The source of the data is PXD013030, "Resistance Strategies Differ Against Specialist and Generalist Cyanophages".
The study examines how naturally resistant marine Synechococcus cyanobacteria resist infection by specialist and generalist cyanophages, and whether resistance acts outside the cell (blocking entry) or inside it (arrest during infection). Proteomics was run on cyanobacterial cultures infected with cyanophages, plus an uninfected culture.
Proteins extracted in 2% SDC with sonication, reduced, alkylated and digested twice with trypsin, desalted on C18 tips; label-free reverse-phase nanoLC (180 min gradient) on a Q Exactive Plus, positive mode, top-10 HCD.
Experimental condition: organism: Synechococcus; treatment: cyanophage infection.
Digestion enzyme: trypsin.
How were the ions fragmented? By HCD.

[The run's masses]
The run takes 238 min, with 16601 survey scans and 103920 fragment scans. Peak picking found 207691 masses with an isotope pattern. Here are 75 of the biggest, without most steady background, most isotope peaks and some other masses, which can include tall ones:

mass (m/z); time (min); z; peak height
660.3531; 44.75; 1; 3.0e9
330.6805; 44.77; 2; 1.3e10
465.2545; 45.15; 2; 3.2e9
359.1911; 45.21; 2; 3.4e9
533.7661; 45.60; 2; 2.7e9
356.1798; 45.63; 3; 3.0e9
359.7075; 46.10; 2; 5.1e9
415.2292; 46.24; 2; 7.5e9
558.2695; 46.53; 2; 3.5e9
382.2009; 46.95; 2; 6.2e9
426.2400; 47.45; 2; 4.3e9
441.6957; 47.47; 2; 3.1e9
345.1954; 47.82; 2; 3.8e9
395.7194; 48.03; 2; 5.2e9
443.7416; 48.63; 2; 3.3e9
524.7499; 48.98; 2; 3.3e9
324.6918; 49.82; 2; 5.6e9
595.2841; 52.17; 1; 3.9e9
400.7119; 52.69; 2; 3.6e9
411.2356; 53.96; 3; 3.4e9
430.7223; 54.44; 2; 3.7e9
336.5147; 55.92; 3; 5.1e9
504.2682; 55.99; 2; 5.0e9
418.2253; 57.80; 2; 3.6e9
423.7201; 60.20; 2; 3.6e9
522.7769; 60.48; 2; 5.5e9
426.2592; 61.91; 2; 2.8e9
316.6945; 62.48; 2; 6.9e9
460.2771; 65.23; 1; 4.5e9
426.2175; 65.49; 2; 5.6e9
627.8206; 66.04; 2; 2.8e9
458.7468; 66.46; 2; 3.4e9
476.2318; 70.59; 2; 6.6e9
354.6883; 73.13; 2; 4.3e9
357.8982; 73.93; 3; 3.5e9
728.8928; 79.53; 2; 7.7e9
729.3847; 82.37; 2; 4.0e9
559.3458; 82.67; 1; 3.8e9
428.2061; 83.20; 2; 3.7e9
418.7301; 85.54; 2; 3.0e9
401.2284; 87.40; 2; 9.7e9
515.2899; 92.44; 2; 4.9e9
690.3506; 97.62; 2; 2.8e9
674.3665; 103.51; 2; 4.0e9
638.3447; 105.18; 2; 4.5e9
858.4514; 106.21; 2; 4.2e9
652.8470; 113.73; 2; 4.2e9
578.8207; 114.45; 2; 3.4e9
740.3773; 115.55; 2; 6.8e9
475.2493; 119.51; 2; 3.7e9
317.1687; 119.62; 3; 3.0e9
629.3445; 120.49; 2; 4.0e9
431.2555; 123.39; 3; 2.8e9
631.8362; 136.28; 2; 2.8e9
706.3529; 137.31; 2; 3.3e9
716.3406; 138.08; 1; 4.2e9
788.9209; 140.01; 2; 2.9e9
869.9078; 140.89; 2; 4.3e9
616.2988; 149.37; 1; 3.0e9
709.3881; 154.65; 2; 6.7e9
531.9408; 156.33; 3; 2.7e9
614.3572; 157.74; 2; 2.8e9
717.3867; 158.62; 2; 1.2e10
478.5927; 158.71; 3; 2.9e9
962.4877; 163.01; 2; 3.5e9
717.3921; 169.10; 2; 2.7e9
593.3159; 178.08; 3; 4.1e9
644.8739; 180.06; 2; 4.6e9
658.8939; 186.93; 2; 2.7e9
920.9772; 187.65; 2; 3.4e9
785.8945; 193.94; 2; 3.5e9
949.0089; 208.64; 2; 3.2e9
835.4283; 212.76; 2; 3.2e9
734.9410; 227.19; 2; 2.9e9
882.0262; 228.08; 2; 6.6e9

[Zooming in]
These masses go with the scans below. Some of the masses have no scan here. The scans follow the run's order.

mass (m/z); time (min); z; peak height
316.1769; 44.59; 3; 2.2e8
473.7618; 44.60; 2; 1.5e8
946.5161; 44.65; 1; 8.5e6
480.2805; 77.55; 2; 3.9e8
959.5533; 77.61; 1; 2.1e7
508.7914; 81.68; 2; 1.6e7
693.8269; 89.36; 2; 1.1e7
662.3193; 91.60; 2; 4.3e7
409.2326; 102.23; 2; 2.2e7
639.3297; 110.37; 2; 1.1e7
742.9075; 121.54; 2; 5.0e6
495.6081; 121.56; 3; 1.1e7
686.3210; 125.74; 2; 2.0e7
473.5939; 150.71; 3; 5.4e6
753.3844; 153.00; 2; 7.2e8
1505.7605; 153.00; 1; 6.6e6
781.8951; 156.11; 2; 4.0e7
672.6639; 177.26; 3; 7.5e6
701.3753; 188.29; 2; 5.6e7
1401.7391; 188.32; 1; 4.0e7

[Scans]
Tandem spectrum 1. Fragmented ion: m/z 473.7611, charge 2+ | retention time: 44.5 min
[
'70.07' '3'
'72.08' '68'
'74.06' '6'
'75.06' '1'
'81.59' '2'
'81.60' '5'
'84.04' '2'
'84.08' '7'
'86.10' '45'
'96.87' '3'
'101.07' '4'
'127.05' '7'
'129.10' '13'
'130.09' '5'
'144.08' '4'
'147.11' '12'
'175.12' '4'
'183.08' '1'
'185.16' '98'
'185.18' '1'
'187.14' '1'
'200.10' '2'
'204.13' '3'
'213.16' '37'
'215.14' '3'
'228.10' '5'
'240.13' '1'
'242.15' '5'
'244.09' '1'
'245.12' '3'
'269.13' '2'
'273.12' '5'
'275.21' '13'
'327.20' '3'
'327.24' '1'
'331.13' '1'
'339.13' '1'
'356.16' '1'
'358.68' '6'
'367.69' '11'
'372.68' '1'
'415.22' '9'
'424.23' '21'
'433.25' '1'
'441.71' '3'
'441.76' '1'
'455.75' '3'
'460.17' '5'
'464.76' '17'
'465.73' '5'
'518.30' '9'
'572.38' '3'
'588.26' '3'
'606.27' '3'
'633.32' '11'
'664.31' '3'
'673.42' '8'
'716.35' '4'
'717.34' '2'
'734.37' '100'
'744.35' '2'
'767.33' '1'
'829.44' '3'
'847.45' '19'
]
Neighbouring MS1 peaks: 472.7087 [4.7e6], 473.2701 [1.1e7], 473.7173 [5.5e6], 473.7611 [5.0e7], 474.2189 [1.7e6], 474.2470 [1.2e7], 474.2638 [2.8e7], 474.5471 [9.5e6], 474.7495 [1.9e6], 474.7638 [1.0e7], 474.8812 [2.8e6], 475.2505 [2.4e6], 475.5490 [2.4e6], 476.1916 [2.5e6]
Possible identities:
#1 VLTDNEKK 0.90
Labelled peaks: 72.08 Imm-V, 74.06 Imm-T, 84.04 Imm-E-H2O, 84.08 Imm-K-NH3, 86.10 Imm-L/I, 129.10 y1-H2O, 130.09 y1-NH3, 147.11 y1, 185.16 a2, 187.14 internal LT-CO, 213.16 b2, 215.14 internal LT, 244.09 internal NE, 275.21 y2, 331.13 internal TDN, 358.68 y6-H2O^2+, 367.69 y6^2+, 415.22 y7-H2O^2+, 424.23 y7^2+, 460.17 internal TDNE, 464.76 precursor-H2O^2+, 518.30 y4, 633.32 y5, 716.35 y6-H2O, 717.34 y6-NH3, 734.37 y6, 829.44 y7-H2O, 847.45 y7

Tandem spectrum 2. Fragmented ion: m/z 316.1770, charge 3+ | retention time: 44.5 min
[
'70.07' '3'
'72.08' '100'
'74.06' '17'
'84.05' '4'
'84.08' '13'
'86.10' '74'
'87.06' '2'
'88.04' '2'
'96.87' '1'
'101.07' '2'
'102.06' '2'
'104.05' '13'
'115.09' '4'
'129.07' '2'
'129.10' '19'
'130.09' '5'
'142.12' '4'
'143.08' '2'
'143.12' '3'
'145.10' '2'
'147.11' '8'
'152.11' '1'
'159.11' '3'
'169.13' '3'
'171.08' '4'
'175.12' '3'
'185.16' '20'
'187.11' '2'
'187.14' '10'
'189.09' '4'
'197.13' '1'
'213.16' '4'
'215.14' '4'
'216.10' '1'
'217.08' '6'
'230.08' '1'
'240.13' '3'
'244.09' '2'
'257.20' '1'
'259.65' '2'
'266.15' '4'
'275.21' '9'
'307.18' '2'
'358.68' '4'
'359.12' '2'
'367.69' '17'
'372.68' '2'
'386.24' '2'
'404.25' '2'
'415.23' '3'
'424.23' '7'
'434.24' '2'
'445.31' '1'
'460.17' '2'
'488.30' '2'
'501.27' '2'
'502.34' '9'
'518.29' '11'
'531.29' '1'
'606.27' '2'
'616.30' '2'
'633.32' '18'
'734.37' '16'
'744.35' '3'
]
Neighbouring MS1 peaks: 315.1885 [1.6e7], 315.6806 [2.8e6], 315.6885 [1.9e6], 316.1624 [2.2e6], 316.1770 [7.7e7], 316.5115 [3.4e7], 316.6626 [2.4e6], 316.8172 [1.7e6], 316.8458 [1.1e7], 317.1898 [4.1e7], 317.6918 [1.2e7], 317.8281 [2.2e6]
Same neutral mass as scan 1, at another charge and at about the same time. Shared peaks include scan 1's b2, y1, y2, y4, y5, y6, y6^2+ and y7^2+.
Possible identities:
#1 VLTDNEKK 0.90
Labelled peaks: 72.08 Imm-V, 74.06 y1^2+, 84.05 Imm-E-H2O, 84.08 Imm-K-NH3, 86.10 Imm-L/I, 87.06 Imm-N, 88.04 Imm-D, 102.06 Imm-E, 129.10 y1-H2O, 130.09 y1-NH3, 147.11 y1, 185.16 a2, 187.14 internal LT-CO, 189.09 internal TD-CO, 197.13 internal LT-H2O, 213.16 b2, 215.14 internal LT, 216.10 internal NE-CO, 217.08 internal TD, 230.08 internal DN, 244.09 internal NE, 257.20 y2-H2O, 259.65 y4^2+, 275.21 y2, 358.68 y6-H2O^2+, 359.12 internal DNE, 367.69 y6^2+, 386.24 y3-H2O, 404.25 y3, 415.23 y7-H2O^2+, 424.23 y7^2+, 501.27 y4-NH3, 518.29 y4, 616.30 y5-NH3, 633.32 y5, 734.37 y6

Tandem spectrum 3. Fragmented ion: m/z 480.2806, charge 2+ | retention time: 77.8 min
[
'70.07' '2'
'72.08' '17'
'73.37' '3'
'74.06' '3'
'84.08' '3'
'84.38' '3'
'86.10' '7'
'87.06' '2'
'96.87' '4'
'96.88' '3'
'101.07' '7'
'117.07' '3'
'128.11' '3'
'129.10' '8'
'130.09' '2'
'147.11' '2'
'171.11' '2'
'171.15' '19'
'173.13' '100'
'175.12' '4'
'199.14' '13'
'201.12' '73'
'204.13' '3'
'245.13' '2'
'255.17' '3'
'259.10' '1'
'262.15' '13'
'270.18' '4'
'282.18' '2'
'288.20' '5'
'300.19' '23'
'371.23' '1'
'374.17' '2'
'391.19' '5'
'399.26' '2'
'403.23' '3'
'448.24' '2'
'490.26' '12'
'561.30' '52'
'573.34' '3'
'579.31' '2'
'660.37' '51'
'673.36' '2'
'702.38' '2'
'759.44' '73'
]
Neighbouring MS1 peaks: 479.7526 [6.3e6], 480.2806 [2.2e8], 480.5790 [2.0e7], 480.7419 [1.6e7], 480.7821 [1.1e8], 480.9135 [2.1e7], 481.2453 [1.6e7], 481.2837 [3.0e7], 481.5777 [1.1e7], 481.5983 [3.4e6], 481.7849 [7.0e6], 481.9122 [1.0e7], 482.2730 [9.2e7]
Possible identities:
#1 TVVVAVESR 0.99
Labelled peaks: 72.08 Imm-V, 74.06 a1, 171.11 internal VA, 171.15 internal VV-CO, 173.13 a2, 175.12 y1, 199.14 internal VV, 201.12 b2, 245.13 y2-NH3, 262.15 y2, 270.18 internal VVA, 282.18 b3-H2O, 300.19 b3, 374.17 y3-NH3, 391.19 y3, 399.26 b4, 490.26 y4, 561.30 y5, 660.37 y6, 759.44 y7

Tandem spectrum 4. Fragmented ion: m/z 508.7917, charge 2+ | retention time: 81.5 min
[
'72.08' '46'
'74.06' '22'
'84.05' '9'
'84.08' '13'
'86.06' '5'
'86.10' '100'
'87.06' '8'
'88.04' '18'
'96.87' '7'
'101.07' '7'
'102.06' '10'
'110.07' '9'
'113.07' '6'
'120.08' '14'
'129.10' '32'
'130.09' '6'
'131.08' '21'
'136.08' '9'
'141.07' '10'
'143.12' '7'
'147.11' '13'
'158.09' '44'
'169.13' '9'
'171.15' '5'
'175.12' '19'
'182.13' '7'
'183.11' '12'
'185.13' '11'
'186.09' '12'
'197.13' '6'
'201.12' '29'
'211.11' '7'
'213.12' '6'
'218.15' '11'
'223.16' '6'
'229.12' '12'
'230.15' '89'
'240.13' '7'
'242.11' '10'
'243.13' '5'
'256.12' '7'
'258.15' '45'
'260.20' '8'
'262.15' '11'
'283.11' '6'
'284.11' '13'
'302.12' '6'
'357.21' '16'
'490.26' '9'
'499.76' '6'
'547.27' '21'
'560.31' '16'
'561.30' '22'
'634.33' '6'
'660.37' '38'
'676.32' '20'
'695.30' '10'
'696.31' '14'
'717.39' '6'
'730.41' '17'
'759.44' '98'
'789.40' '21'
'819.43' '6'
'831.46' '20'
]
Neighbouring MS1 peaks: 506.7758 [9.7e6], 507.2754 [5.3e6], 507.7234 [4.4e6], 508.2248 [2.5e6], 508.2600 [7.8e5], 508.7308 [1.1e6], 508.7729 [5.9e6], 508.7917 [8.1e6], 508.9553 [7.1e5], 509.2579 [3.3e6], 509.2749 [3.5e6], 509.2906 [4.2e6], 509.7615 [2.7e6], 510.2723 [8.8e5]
Compared with scan 3, this peptide measures about 57.02 Da heavier. Shared peaks include scan 3's y1, y2, y4, y5, y6 and y7. Moved by the same mass: that scan's b2 to 258.15, b3 to 357.21.
Possible identities:
#1 [Carbamidomethyl]-TVVVAVESR 0.60
Labelled peaks: 72.08 Imm-V, 74.06 Imm-T, 84.05 Imm-E-H2O, 102.06 Imm-E, 131.08 a1, 158.09 y1-NH3, 175.12 y1, 201.12 internal VE-CO, 211.11 internal VE-H2O, 229.12 internal VE, 230.15 a2, 240.13 b2-H2O, 258.15 b2, 262.15 y2, 357.21 b3, 490.26 y4, 561.30 y5, 660.37 y6, 759.44 y7

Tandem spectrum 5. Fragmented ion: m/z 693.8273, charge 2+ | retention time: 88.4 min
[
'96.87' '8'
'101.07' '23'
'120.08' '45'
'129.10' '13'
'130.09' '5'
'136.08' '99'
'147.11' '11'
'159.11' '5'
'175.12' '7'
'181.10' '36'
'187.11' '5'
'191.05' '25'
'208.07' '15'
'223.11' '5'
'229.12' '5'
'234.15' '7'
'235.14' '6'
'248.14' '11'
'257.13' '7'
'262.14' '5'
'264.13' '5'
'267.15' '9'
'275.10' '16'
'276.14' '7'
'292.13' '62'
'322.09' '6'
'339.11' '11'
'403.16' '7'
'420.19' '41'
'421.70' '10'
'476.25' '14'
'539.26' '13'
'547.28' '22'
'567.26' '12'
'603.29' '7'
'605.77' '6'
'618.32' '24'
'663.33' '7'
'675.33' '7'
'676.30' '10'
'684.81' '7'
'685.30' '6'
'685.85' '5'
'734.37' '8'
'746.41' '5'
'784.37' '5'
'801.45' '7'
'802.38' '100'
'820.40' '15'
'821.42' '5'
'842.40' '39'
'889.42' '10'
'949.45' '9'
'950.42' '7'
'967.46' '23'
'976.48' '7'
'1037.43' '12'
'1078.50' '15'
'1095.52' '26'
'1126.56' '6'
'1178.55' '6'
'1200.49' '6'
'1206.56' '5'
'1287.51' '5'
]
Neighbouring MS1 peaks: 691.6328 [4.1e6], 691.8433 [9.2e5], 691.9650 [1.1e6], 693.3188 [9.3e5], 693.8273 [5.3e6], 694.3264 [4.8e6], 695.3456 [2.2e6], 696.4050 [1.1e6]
Possible identities:
#1 YQQFW[Oxidation]AAGNASK 0.90
Labelled peaks: 101.07 Imm-Q, 120.08 Imm-F, 129.10 y1-H2O, 130.09 y1-NH3, 136.08 Imm-Y, 147.11 y1, 234.15 y2, 248.14 internal QF-CO, 257.13 internal QQ, 264.13 a2, 275.10 b2-NH3, 276.14 internal QF, 292.13 b2, 403.16 b3-NH3, 420.19 b3, 476.25 y5, 539.26 y10-H2O^2+, 547.28 y6, 567.26 b4, 603.29 y11-H2O^2+, 618.32 y7, 684.81 precursor-H2O^2+, 802.38 y8-H2O, 820.40 y8, 949.45 y9-H2O, 950.42 b8-H2O, 967.46 y9, 1078.50 y10-NH3, 1095.52 y10, 1206.56 y11-NH3

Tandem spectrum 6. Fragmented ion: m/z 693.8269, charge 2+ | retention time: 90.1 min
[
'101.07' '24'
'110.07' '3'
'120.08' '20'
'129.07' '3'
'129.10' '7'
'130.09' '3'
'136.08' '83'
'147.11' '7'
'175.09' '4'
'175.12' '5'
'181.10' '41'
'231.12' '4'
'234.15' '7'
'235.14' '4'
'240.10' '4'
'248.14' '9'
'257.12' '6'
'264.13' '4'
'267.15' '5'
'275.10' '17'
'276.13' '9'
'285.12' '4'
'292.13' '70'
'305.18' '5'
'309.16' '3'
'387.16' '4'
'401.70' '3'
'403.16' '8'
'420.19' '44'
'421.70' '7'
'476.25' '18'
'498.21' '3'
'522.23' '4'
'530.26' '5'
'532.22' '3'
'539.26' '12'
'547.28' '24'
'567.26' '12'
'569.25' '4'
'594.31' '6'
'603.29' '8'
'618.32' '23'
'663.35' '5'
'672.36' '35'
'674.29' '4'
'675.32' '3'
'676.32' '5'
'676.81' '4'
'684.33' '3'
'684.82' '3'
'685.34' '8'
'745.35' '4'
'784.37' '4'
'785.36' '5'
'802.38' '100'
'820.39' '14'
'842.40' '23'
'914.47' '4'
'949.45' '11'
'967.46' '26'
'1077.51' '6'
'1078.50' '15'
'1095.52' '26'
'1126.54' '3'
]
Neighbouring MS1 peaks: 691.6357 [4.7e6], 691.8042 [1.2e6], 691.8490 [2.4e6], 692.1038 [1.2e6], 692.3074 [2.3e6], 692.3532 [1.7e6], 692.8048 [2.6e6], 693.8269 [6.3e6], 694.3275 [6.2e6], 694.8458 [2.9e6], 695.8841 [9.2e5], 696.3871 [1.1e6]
The same precursor as scan 5, but 2 min later. Shared peaks include that scan's y1, y2, y5, y6, y7, y8, y9 and y10.
Possible identities:
#1 YQQFW[Oxidation]AAGNASK 0.90
Labelled peaks: 101.07 Imm-Q, 120.08 Imm-F, 129.07 internal AG, 129.10 y1-H2O, 130.09 y1-NH3, 136.08 Imm-Y, 147.11 y1, 234.15 y2, 248.14 internal QF-CO, 257.12 internal QQ, 264.13 a2, 275.10 b2-NH3, 276.13 internal QF, 292.13 b2, 305.18 y3, 401.70 y8-H2O^2+, 403.16 b3-NH3, 420.19 b3, 476.25 y5, 530.26 y6-NH3, 539.26 y10-H2O^2+, 547.28 y6, 567.26 b4, 603.29 y11-H2O^2+, 618.32 y7, 684.82 precursor-H2O^2+, 802.38 y8-H2O, 820.39 y8, 949.45 y9-H2O, 967.46 y9, 1077.51 y10-H2O, 1078.50 y10-NH3, 1095.52 y10

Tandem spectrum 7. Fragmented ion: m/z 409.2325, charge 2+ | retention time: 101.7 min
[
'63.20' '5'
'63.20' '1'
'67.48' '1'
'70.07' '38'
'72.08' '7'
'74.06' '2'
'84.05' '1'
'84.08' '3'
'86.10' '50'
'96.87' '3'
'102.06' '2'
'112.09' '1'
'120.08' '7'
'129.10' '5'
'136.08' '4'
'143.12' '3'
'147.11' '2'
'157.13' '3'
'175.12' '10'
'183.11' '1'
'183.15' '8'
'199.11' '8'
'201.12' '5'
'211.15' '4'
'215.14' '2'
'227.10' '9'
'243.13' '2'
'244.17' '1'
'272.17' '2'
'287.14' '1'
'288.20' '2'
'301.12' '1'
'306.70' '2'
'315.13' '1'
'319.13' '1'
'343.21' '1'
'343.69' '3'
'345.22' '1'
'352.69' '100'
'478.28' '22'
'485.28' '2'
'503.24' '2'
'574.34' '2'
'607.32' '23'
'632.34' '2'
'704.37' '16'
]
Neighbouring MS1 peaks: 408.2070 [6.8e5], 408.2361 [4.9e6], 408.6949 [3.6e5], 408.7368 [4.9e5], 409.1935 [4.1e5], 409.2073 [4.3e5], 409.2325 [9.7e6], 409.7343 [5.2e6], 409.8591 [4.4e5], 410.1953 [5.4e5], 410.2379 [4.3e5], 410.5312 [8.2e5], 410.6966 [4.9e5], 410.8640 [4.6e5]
Possible identities:
#1 LPEGFVR 0.85
Labelled peaks: 70.07 Imm-P, 72.08 Imm-V, 84.05 Imm-E-H2O, 86.10 Imm-L/I, 102.06 Imm-E, 112.09 Imm-R-NH3, 120.08 Imm-F, 175.12 y1, 183.15 a2, 199.11 internal PE-CO, 211.15 b2, 227.10 internal PE, 343.69 y6-H2O^2+, 352.69 y6^2+, 478.28 y4, 607.32 y5, 704.37 y6

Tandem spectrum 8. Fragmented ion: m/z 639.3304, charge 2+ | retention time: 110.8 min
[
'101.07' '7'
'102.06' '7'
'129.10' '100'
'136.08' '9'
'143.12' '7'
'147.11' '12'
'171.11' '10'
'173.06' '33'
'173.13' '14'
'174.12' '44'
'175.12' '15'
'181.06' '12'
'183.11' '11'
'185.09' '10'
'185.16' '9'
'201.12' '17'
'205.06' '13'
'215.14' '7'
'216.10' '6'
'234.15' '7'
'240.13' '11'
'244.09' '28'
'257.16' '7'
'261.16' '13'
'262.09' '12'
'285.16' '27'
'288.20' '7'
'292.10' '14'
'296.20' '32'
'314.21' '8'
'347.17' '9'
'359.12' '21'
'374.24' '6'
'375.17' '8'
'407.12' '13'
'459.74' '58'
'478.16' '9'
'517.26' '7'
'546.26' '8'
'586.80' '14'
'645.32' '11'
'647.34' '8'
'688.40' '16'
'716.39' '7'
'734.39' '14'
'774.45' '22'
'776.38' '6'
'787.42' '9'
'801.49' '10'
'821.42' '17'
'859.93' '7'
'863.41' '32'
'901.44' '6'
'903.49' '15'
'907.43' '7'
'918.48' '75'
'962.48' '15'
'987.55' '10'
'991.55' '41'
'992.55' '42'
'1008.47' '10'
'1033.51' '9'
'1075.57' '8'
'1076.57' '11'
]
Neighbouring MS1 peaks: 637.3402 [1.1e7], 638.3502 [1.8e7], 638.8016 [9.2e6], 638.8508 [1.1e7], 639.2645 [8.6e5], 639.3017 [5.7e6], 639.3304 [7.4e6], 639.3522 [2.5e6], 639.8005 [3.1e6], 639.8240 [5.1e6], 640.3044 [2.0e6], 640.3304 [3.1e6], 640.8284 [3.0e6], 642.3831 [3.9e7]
Possible identities:
#1 M[Oxidation]GGLEGSAVTAIR 0.80
Labelled peaks: 102.06 Imm-E, 175.12 y1, 205.06 b2, 262.09 b3, 288.20 y2, 347.17 a4, 375.17 b4, 774.45 y8, 903.49 y9

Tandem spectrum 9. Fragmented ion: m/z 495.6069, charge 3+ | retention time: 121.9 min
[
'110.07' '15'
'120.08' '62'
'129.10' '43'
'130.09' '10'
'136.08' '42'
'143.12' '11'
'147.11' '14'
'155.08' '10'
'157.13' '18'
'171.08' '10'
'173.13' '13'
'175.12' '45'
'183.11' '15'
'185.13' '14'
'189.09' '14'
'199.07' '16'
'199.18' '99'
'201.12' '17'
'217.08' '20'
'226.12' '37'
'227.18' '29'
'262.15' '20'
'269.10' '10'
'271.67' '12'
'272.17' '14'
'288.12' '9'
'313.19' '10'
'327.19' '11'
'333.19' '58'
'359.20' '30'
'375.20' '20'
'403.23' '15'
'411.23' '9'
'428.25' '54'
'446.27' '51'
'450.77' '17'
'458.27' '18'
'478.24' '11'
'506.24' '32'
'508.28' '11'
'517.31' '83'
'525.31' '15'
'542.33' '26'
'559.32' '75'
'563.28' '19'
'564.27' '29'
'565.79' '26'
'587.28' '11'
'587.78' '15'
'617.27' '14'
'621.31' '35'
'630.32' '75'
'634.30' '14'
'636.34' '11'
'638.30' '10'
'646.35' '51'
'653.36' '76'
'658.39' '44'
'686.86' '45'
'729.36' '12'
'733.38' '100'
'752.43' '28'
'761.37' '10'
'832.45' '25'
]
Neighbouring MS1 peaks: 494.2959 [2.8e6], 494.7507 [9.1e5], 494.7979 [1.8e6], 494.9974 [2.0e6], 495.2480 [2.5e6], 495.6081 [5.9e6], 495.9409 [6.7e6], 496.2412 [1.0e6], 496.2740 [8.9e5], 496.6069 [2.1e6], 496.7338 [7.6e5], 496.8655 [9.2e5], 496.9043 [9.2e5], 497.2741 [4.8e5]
Possible identities:
#1 KGELPQVSEALASR 0.99
Labelled peaks: 175.12 y1, 262.15 y2, 288.12 internal SEA, 327.19 b6^2+, 333.19 y3, 411.23 b4-NH3, 428.25 b4, 446.27 y4, 517.31 y5, 525.31 b5, 636.34 b6-NH3, 646.35 y6, 653.36 b6, 733.38 y7, 752.43 b7, 832.45 y8

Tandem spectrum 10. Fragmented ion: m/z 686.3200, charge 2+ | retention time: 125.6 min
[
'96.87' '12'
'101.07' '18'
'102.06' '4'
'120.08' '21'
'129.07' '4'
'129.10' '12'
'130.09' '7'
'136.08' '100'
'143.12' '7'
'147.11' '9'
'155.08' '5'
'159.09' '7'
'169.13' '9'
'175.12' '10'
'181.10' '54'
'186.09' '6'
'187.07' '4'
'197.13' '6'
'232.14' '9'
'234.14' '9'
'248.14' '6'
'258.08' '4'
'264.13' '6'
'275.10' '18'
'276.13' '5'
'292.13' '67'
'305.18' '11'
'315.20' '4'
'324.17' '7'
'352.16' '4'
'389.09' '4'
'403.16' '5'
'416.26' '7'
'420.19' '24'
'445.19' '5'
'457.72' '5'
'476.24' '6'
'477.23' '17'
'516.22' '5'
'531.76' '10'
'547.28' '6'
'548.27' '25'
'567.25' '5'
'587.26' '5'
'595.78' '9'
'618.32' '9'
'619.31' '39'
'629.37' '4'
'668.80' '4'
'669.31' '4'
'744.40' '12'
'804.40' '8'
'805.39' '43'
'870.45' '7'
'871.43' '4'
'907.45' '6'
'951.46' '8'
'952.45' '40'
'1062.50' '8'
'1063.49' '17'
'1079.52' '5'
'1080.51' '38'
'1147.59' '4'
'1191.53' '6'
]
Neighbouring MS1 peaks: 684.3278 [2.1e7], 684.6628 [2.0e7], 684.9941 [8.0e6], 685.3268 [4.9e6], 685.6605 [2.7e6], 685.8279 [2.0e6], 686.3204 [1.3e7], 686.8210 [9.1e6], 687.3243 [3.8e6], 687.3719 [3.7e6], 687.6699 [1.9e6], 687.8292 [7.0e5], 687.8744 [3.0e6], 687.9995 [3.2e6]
Relative to scan 6, the neutral mass is about 15.01 Da lighter. Shared peaks include that scan's b2, b3, b4, y1, y2 and y3. Moved by the same mass: scan 6's y8 to 805.39, y9 to 952.45, y10 to 1080.51.
Possible identities:
#1 YQQFWAAGN[Deamidated]ASK 0.95
Labelled peaks: 101.07 Imm-Q, 120.08 Imm-F, 129.07 internal AG, 129.10 y1-H2O, 130.09 y1-NH3, 136.08 Imm-Y, 147.11 y1, 159.09 Imm-W, 187.07 internal N[Deamidated]A, 234.14 y2, 248.14 internal QF-CO, 264.13 a2, 275.10 b2-NH3, 276.13 internal QF, 292.13 b2, 305.18 y3, 403.16 b3-NH3, 420.19 b3, 477.23 y5, 531.76 y10-H2O^2+, 548.27 y6, 567.25 b4, 595.78 y11-H2O^2+, 619.31 y7, 805.39 y8, 952.45 y9, 1062.50 y10-H2O, 1063.49 y10-NH3, 1080.51 y10, 1191.53 y11-NH3

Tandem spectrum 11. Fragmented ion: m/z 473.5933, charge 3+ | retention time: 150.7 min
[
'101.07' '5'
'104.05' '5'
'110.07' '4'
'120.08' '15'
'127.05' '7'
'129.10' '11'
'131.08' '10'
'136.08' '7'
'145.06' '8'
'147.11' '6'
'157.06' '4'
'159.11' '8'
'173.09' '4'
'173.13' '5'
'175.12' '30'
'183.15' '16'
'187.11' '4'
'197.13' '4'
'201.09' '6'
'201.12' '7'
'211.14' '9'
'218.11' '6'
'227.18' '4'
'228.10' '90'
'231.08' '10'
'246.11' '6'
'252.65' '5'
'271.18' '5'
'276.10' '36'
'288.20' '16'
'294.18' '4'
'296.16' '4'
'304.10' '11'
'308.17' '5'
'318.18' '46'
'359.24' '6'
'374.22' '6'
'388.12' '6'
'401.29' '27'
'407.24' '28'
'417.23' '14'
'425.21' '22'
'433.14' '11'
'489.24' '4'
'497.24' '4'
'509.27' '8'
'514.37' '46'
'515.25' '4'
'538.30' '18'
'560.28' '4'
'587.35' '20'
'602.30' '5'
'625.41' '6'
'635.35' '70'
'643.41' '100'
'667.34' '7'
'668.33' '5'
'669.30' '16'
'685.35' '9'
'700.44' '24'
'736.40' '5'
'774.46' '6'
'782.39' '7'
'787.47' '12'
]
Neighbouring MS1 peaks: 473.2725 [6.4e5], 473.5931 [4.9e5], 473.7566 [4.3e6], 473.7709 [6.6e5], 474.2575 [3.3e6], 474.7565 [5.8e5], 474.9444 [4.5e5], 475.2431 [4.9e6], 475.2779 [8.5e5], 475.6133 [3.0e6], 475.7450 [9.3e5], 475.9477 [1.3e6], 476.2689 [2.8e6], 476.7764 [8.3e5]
Possible identities:
#1 QIASDLGVPLYSR 0.99
Labelled peaks: 101.07 a1, 136.08 Imm-Y, 175.12 y1, 296.16 b3-NH3, 318.18 y5^2+, 425.21 y3, 497.24 b5-H2O, 515.25 b5, 538.30 y4, 635.35 y5, 667.34 b7-H2O, 668.33 b7-NH3, 685.35 b7
Another precursor seems to contribute: HGLVPMLC[Carbamidomethyl]GSAFK/3 at m/z 472.91, with 147.11 y1, 294.18 y2, 308.17 b3, 407.24 b4, 509.27 y5, 669.30 y6, 782.39 y7

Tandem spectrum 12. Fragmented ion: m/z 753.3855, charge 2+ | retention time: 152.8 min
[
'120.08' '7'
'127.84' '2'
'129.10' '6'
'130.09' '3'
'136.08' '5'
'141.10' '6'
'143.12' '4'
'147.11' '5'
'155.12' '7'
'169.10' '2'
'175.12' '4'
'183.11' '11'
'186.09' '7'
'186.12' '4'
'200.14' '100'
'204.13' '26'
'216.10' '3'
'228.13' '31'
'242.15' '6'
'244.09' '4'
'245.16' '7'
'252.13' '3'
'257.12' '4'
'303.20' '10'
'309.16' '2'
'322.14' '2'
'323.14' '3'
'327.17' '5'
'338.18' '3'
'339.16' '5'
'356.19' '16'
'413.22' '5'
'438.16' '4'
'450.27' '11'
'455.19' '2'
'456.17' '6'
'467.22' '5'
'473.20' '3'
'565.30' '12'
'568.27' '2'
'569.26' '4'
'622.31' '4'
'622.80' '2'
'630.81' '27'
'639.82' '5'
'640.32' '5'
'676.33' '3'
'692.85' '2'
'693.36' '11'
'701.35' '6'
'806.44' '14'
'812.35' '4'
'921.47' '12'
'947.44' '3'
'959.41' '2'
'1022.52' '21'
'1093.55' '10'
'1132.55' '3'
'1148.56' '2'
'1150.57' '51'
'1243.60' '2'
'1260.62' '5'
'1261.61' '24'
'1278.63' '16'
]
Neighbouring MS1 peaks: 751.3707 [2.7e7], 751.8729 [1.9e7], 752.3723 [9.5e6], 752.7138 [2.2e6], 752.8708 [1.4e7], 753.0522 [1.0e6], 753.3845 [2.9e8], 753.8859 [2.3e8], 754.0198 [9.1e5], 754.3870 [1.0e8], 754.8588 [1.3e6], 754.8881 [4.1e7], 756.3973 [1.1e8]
Possible identities:
#1 NIQGATDLQDFVGK 0.99
Labelled peaks: 120.08 Imm-F, 129.10 y1-H2O, 130.09 y1-NH3, 147.11 y1, 186.09 internal QG, 186.12 y2-H2O, 200.14 a2, 204.13 y2, 216.10 internal QD-CO, 228.13 b2, 242.15 internal IQ, 244.09 internal QD, 257.12 internal QGA, 303.20 y3, 338.18 b3-H2O, 339.16 b3-NH3, 356.19 b3, 413.22 b4, 450.27 y4, 467.22 b5-NH3, 565.30 y5, 568.27 b6-NH3, 630.81 y12-H2O^2+, 639.82 y12^2+, 640.32 y12^2+ isotope, 676.33 y6-NH3, 693.36 y6, 806.44 y7, 921.47 y8, 1022.52 y9, 1093.55 y10, 1150.57 y11, 1260.62 y12-H2O, 1261.61 y12-NH3, 1278.63 y12

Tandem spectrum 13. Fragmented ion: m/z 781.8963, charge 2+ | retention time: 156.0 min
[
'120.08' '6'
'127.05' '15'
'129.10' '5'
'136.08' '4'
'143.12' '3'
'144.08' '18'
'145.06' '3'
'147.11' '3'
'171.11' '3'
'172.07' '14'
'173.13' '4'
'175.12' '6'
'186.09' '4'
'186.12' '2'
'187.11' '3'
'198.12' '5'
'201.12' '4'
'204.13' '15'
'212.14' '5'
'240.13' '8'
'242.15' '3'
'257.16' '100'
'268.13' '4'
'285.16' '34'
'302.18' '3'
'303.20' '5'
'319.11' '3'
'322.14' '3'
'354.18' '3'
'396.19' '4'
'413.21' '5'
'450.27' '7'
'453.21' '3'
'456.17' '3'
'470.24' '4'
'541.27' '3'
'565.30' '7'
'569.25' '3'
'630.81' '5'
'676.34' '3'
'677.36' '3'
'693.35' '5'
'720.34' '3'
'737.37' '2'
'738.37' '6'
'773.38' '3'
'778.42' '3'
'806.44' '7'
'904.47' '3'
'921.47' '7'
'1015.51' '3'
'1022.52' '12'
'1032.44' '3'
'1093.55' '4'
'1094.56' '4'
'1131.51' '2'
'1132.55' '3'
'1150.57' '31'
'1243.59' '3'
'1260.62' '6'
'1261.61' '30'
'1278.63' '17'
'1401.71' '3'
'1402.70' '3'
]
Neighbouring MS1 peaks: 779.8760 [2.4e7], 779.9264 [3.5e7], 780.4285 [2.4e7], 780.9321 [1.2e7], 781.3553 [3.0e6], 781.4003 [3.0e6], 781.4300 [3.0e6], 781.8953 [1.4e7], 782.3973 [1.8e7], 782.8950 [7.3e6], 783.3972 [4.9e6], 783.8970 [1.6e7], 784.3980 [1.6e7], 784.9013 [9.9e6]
Relative to scan 12, the neutral mass is about 57.02 Da heavier. Recurring here: that scan's y5, y6, y7, y8, y9, y10, y11 and y12. Shifted by that mass: that scan's b2 to 285.16, b3 to 413.21, b4 to 470.24.
Possible identities:
#1 [Carbamidomethyl]-NIQGATDLQDFVGK 0.75
Labelled peaks: 120.08 Imm-F, 129.10 y1-H2O, 144.08 a1, 147.11 y1, 172.07 b1, 186.09 internal QG, 186.12 y2-H2O, 187.11 y2-NH3, 204.13 y2, 242.15 internal IQ, 257.16 a2, 268.13 b2-NH3, 285.16 b2, 303.20 y3, 396.19 b3-NH3, 413.21 b3, 450.27 y4, 453.21 b4-NH3, 470.24 b4, 541.27 b5, 565.30 y5, 630.81 y12-H2O^2+, 693.35 y6, 773.38 precursor-NH3^2+, 806.44 y7, 921.47 y8, 1022.52 y9, 1093.55 y10, 1094.56 y10 isotope, 1150.57 y11, 1260.62 y12-H2O, 1261.61 y12-NH3, 1278.63 y12

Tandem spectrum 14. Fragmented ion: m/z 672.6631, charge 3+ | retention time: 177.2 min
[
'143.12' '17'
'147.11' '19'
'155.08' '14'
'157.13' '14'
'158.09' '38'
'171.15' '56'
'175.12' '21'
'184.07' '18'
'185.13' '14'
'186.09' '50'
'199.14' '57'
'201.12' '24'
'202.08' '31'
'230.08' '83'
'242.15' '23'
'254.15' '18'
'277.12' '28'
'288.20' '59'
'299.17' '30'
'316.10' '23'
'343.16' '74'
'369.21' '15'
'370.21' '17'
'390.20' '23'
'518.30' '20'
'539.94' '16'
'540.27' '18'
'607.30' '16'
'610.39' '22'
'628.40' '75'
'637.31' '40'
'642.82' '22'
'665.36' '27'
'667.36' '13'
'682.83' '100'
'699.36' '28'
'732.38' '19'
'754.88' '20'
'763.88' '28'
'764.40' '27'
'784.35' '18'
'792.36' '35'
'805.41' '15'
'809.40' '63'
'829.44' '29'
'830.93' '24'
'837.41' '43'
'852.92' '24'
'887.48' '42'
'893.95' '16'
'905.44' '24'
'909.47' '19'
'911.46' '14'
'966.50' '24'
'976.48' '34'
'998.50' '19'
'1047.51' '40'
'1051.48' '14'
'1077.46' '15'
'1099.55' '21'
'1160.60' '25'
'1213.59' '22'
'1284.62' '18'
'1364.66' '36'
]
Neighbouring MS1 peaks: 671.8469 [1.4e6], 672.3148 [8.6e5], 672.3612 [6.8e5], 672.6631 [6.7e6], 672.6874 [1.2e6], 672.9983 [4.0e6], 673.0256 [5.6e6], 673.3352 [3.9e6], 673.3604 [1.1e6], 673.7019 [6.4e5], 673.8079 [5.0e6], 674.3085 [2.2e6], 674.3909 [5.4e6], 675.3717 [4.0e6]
Possible identities:
#1 NDLFELANTSM[Oxidation]VFGDAKK 0.99
Labelled peaks: 147.11 y1, 202.08 a2, 230.08 b2, 299.17 internal LAN, 343.16 b3, 390.20 internal LFE, 518.30 y5, 607.30 y11^2+, 642.82 y12^2+, 665.36 y6, 667.36 y13-CH4SO^2+, 699.36 y13^2+, 754.88 y14-H2O^2+, 763.88 y14^2+, 805.41 y15-CH4SO^2+, 837.41 y15^2+, 893.95 y16^2+, 911.46 y8, 998.50 y9, 1099.55 y10, 1213.59 y11, 1284.62 y12

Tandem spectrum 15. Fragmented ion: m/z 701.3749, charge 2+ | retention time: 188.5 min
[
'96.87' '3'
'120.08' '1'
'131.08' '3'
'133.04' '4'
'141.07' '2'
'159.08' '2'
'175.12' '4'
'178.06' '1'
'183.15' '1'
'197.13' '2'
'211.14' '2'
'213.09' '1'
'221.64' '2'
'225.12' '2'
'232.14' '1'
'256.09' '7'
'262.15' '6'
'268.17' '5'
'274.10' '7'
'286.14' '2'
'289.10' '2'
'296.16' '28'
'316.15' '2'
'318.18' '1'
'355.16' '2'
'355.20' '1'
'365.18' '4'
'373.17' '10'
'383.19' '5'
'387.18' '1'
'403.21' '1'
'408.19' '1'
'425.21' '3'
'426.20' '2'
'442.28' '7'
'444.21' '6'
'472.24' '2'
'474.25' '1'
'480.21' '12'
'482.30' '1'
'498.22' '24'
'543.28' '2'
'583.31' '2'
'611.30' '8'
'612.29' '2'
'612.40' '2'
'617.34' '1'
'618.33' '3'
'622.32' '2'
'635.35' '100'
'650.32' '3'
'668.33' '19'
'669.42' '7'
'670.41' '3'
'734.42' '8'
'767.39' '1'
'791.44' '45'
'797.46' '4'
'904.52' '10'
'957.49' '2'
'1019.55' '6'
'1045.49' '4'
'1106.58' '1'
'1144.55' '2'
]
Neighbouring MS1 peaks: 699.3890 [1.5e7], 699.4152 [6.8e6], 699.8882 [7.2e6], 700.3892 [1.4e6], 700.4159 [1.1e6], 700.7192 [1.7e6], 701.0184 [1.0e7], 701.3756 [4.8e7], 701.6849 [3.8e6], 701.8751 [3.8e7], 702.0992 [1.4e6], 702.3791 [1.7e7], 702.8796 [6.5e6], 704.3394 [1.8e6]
Compared with scan 11, the neutral mass is about 17.02 Da lighter. Shared peaks include that scan's y1, y3 and y5. Moved by the same mass: scan 11's b5 to 498.22, b7 to 668.33.
Possible identities:
#1 [Gln->pyro-Glu]-QIASDLGVPLYSR 0.99
Labelled peaks: 131.08 internal AS-CO, 141.07 internal AS-H2O, 159.08 internal AS, 175.12 y1, 183.15 internal PL-CO, 197.13 a2, 211.14 internal PL, 225.12 b2, 256.09 internal ASD-H2O, 262.15 y2, 268.17 a3, 274.10 internal ASD, 286.14 internal DLG, 296.16 b3, 316.15 internal SDL, 355.20 a4, 365.18 b4-H2O, 373.17 internal SDLG, 383.19 b4, 387.18 internal IASD, 408.19 y3-NH3, 425.21 y3, 480.21 b5-H2O, 498.22 b5, 583.31 a6, 611.30 b6, 617.34 y5-H2O, 618.33 y5-NH3, 635.35 y5, 650.32 b7-H2O, 668.33 b7, 734.42 y6, 767.39 b8, 791.44 y7, 904.52 y8, 1019.55 y9, 1106.58 y10

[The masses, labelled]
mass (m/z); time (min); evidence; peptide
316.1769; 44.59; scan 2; VLTDNEKK
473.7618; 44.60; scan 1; VLTDNEKK
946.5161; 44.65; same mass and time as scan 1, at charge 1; VLTDNEKK
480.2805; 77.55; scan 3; TVVVAVESR
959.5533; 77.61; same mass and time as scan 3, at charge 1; TVVVAVESR
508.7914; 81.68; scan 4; [Carbamidomethyl]-TVVVAVESR (uncertain)
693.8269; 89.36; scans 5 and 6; YQQFW[Oxidation]AAGNASK
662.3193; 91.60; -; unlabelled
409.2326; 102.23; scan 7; LPEGFVR
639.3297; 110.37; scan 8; M[Oxidation]GGLEGSAVTAIR (uncertain)
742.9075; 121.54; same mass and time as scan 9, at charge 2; KGELPQVSEALASR
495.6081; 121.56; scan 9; KGELPQVSEALASR
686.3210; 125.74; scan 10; YQQFWAAGN[Deamidated]ASK
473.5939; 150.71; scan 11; QIASDLGVPLYSR
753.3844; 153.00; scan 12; NIQGATDLQDFVGK
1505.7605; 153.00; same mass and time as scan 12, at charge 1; NIQGATDLQDFVGK
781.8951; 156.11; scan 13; [Carbamidomethyl]-NIQGATDLQDFVGK (uncertain)
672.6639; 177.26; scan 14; NDLFELANTSM[Oxidation]VFGDAKK
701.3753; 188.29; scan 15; [Gln->pyro-Glu]-QIASDLGVPLYSR
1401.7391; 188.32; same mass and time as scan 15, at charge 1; [Gln->pyro-Glu]-QIASDLGVPLYSR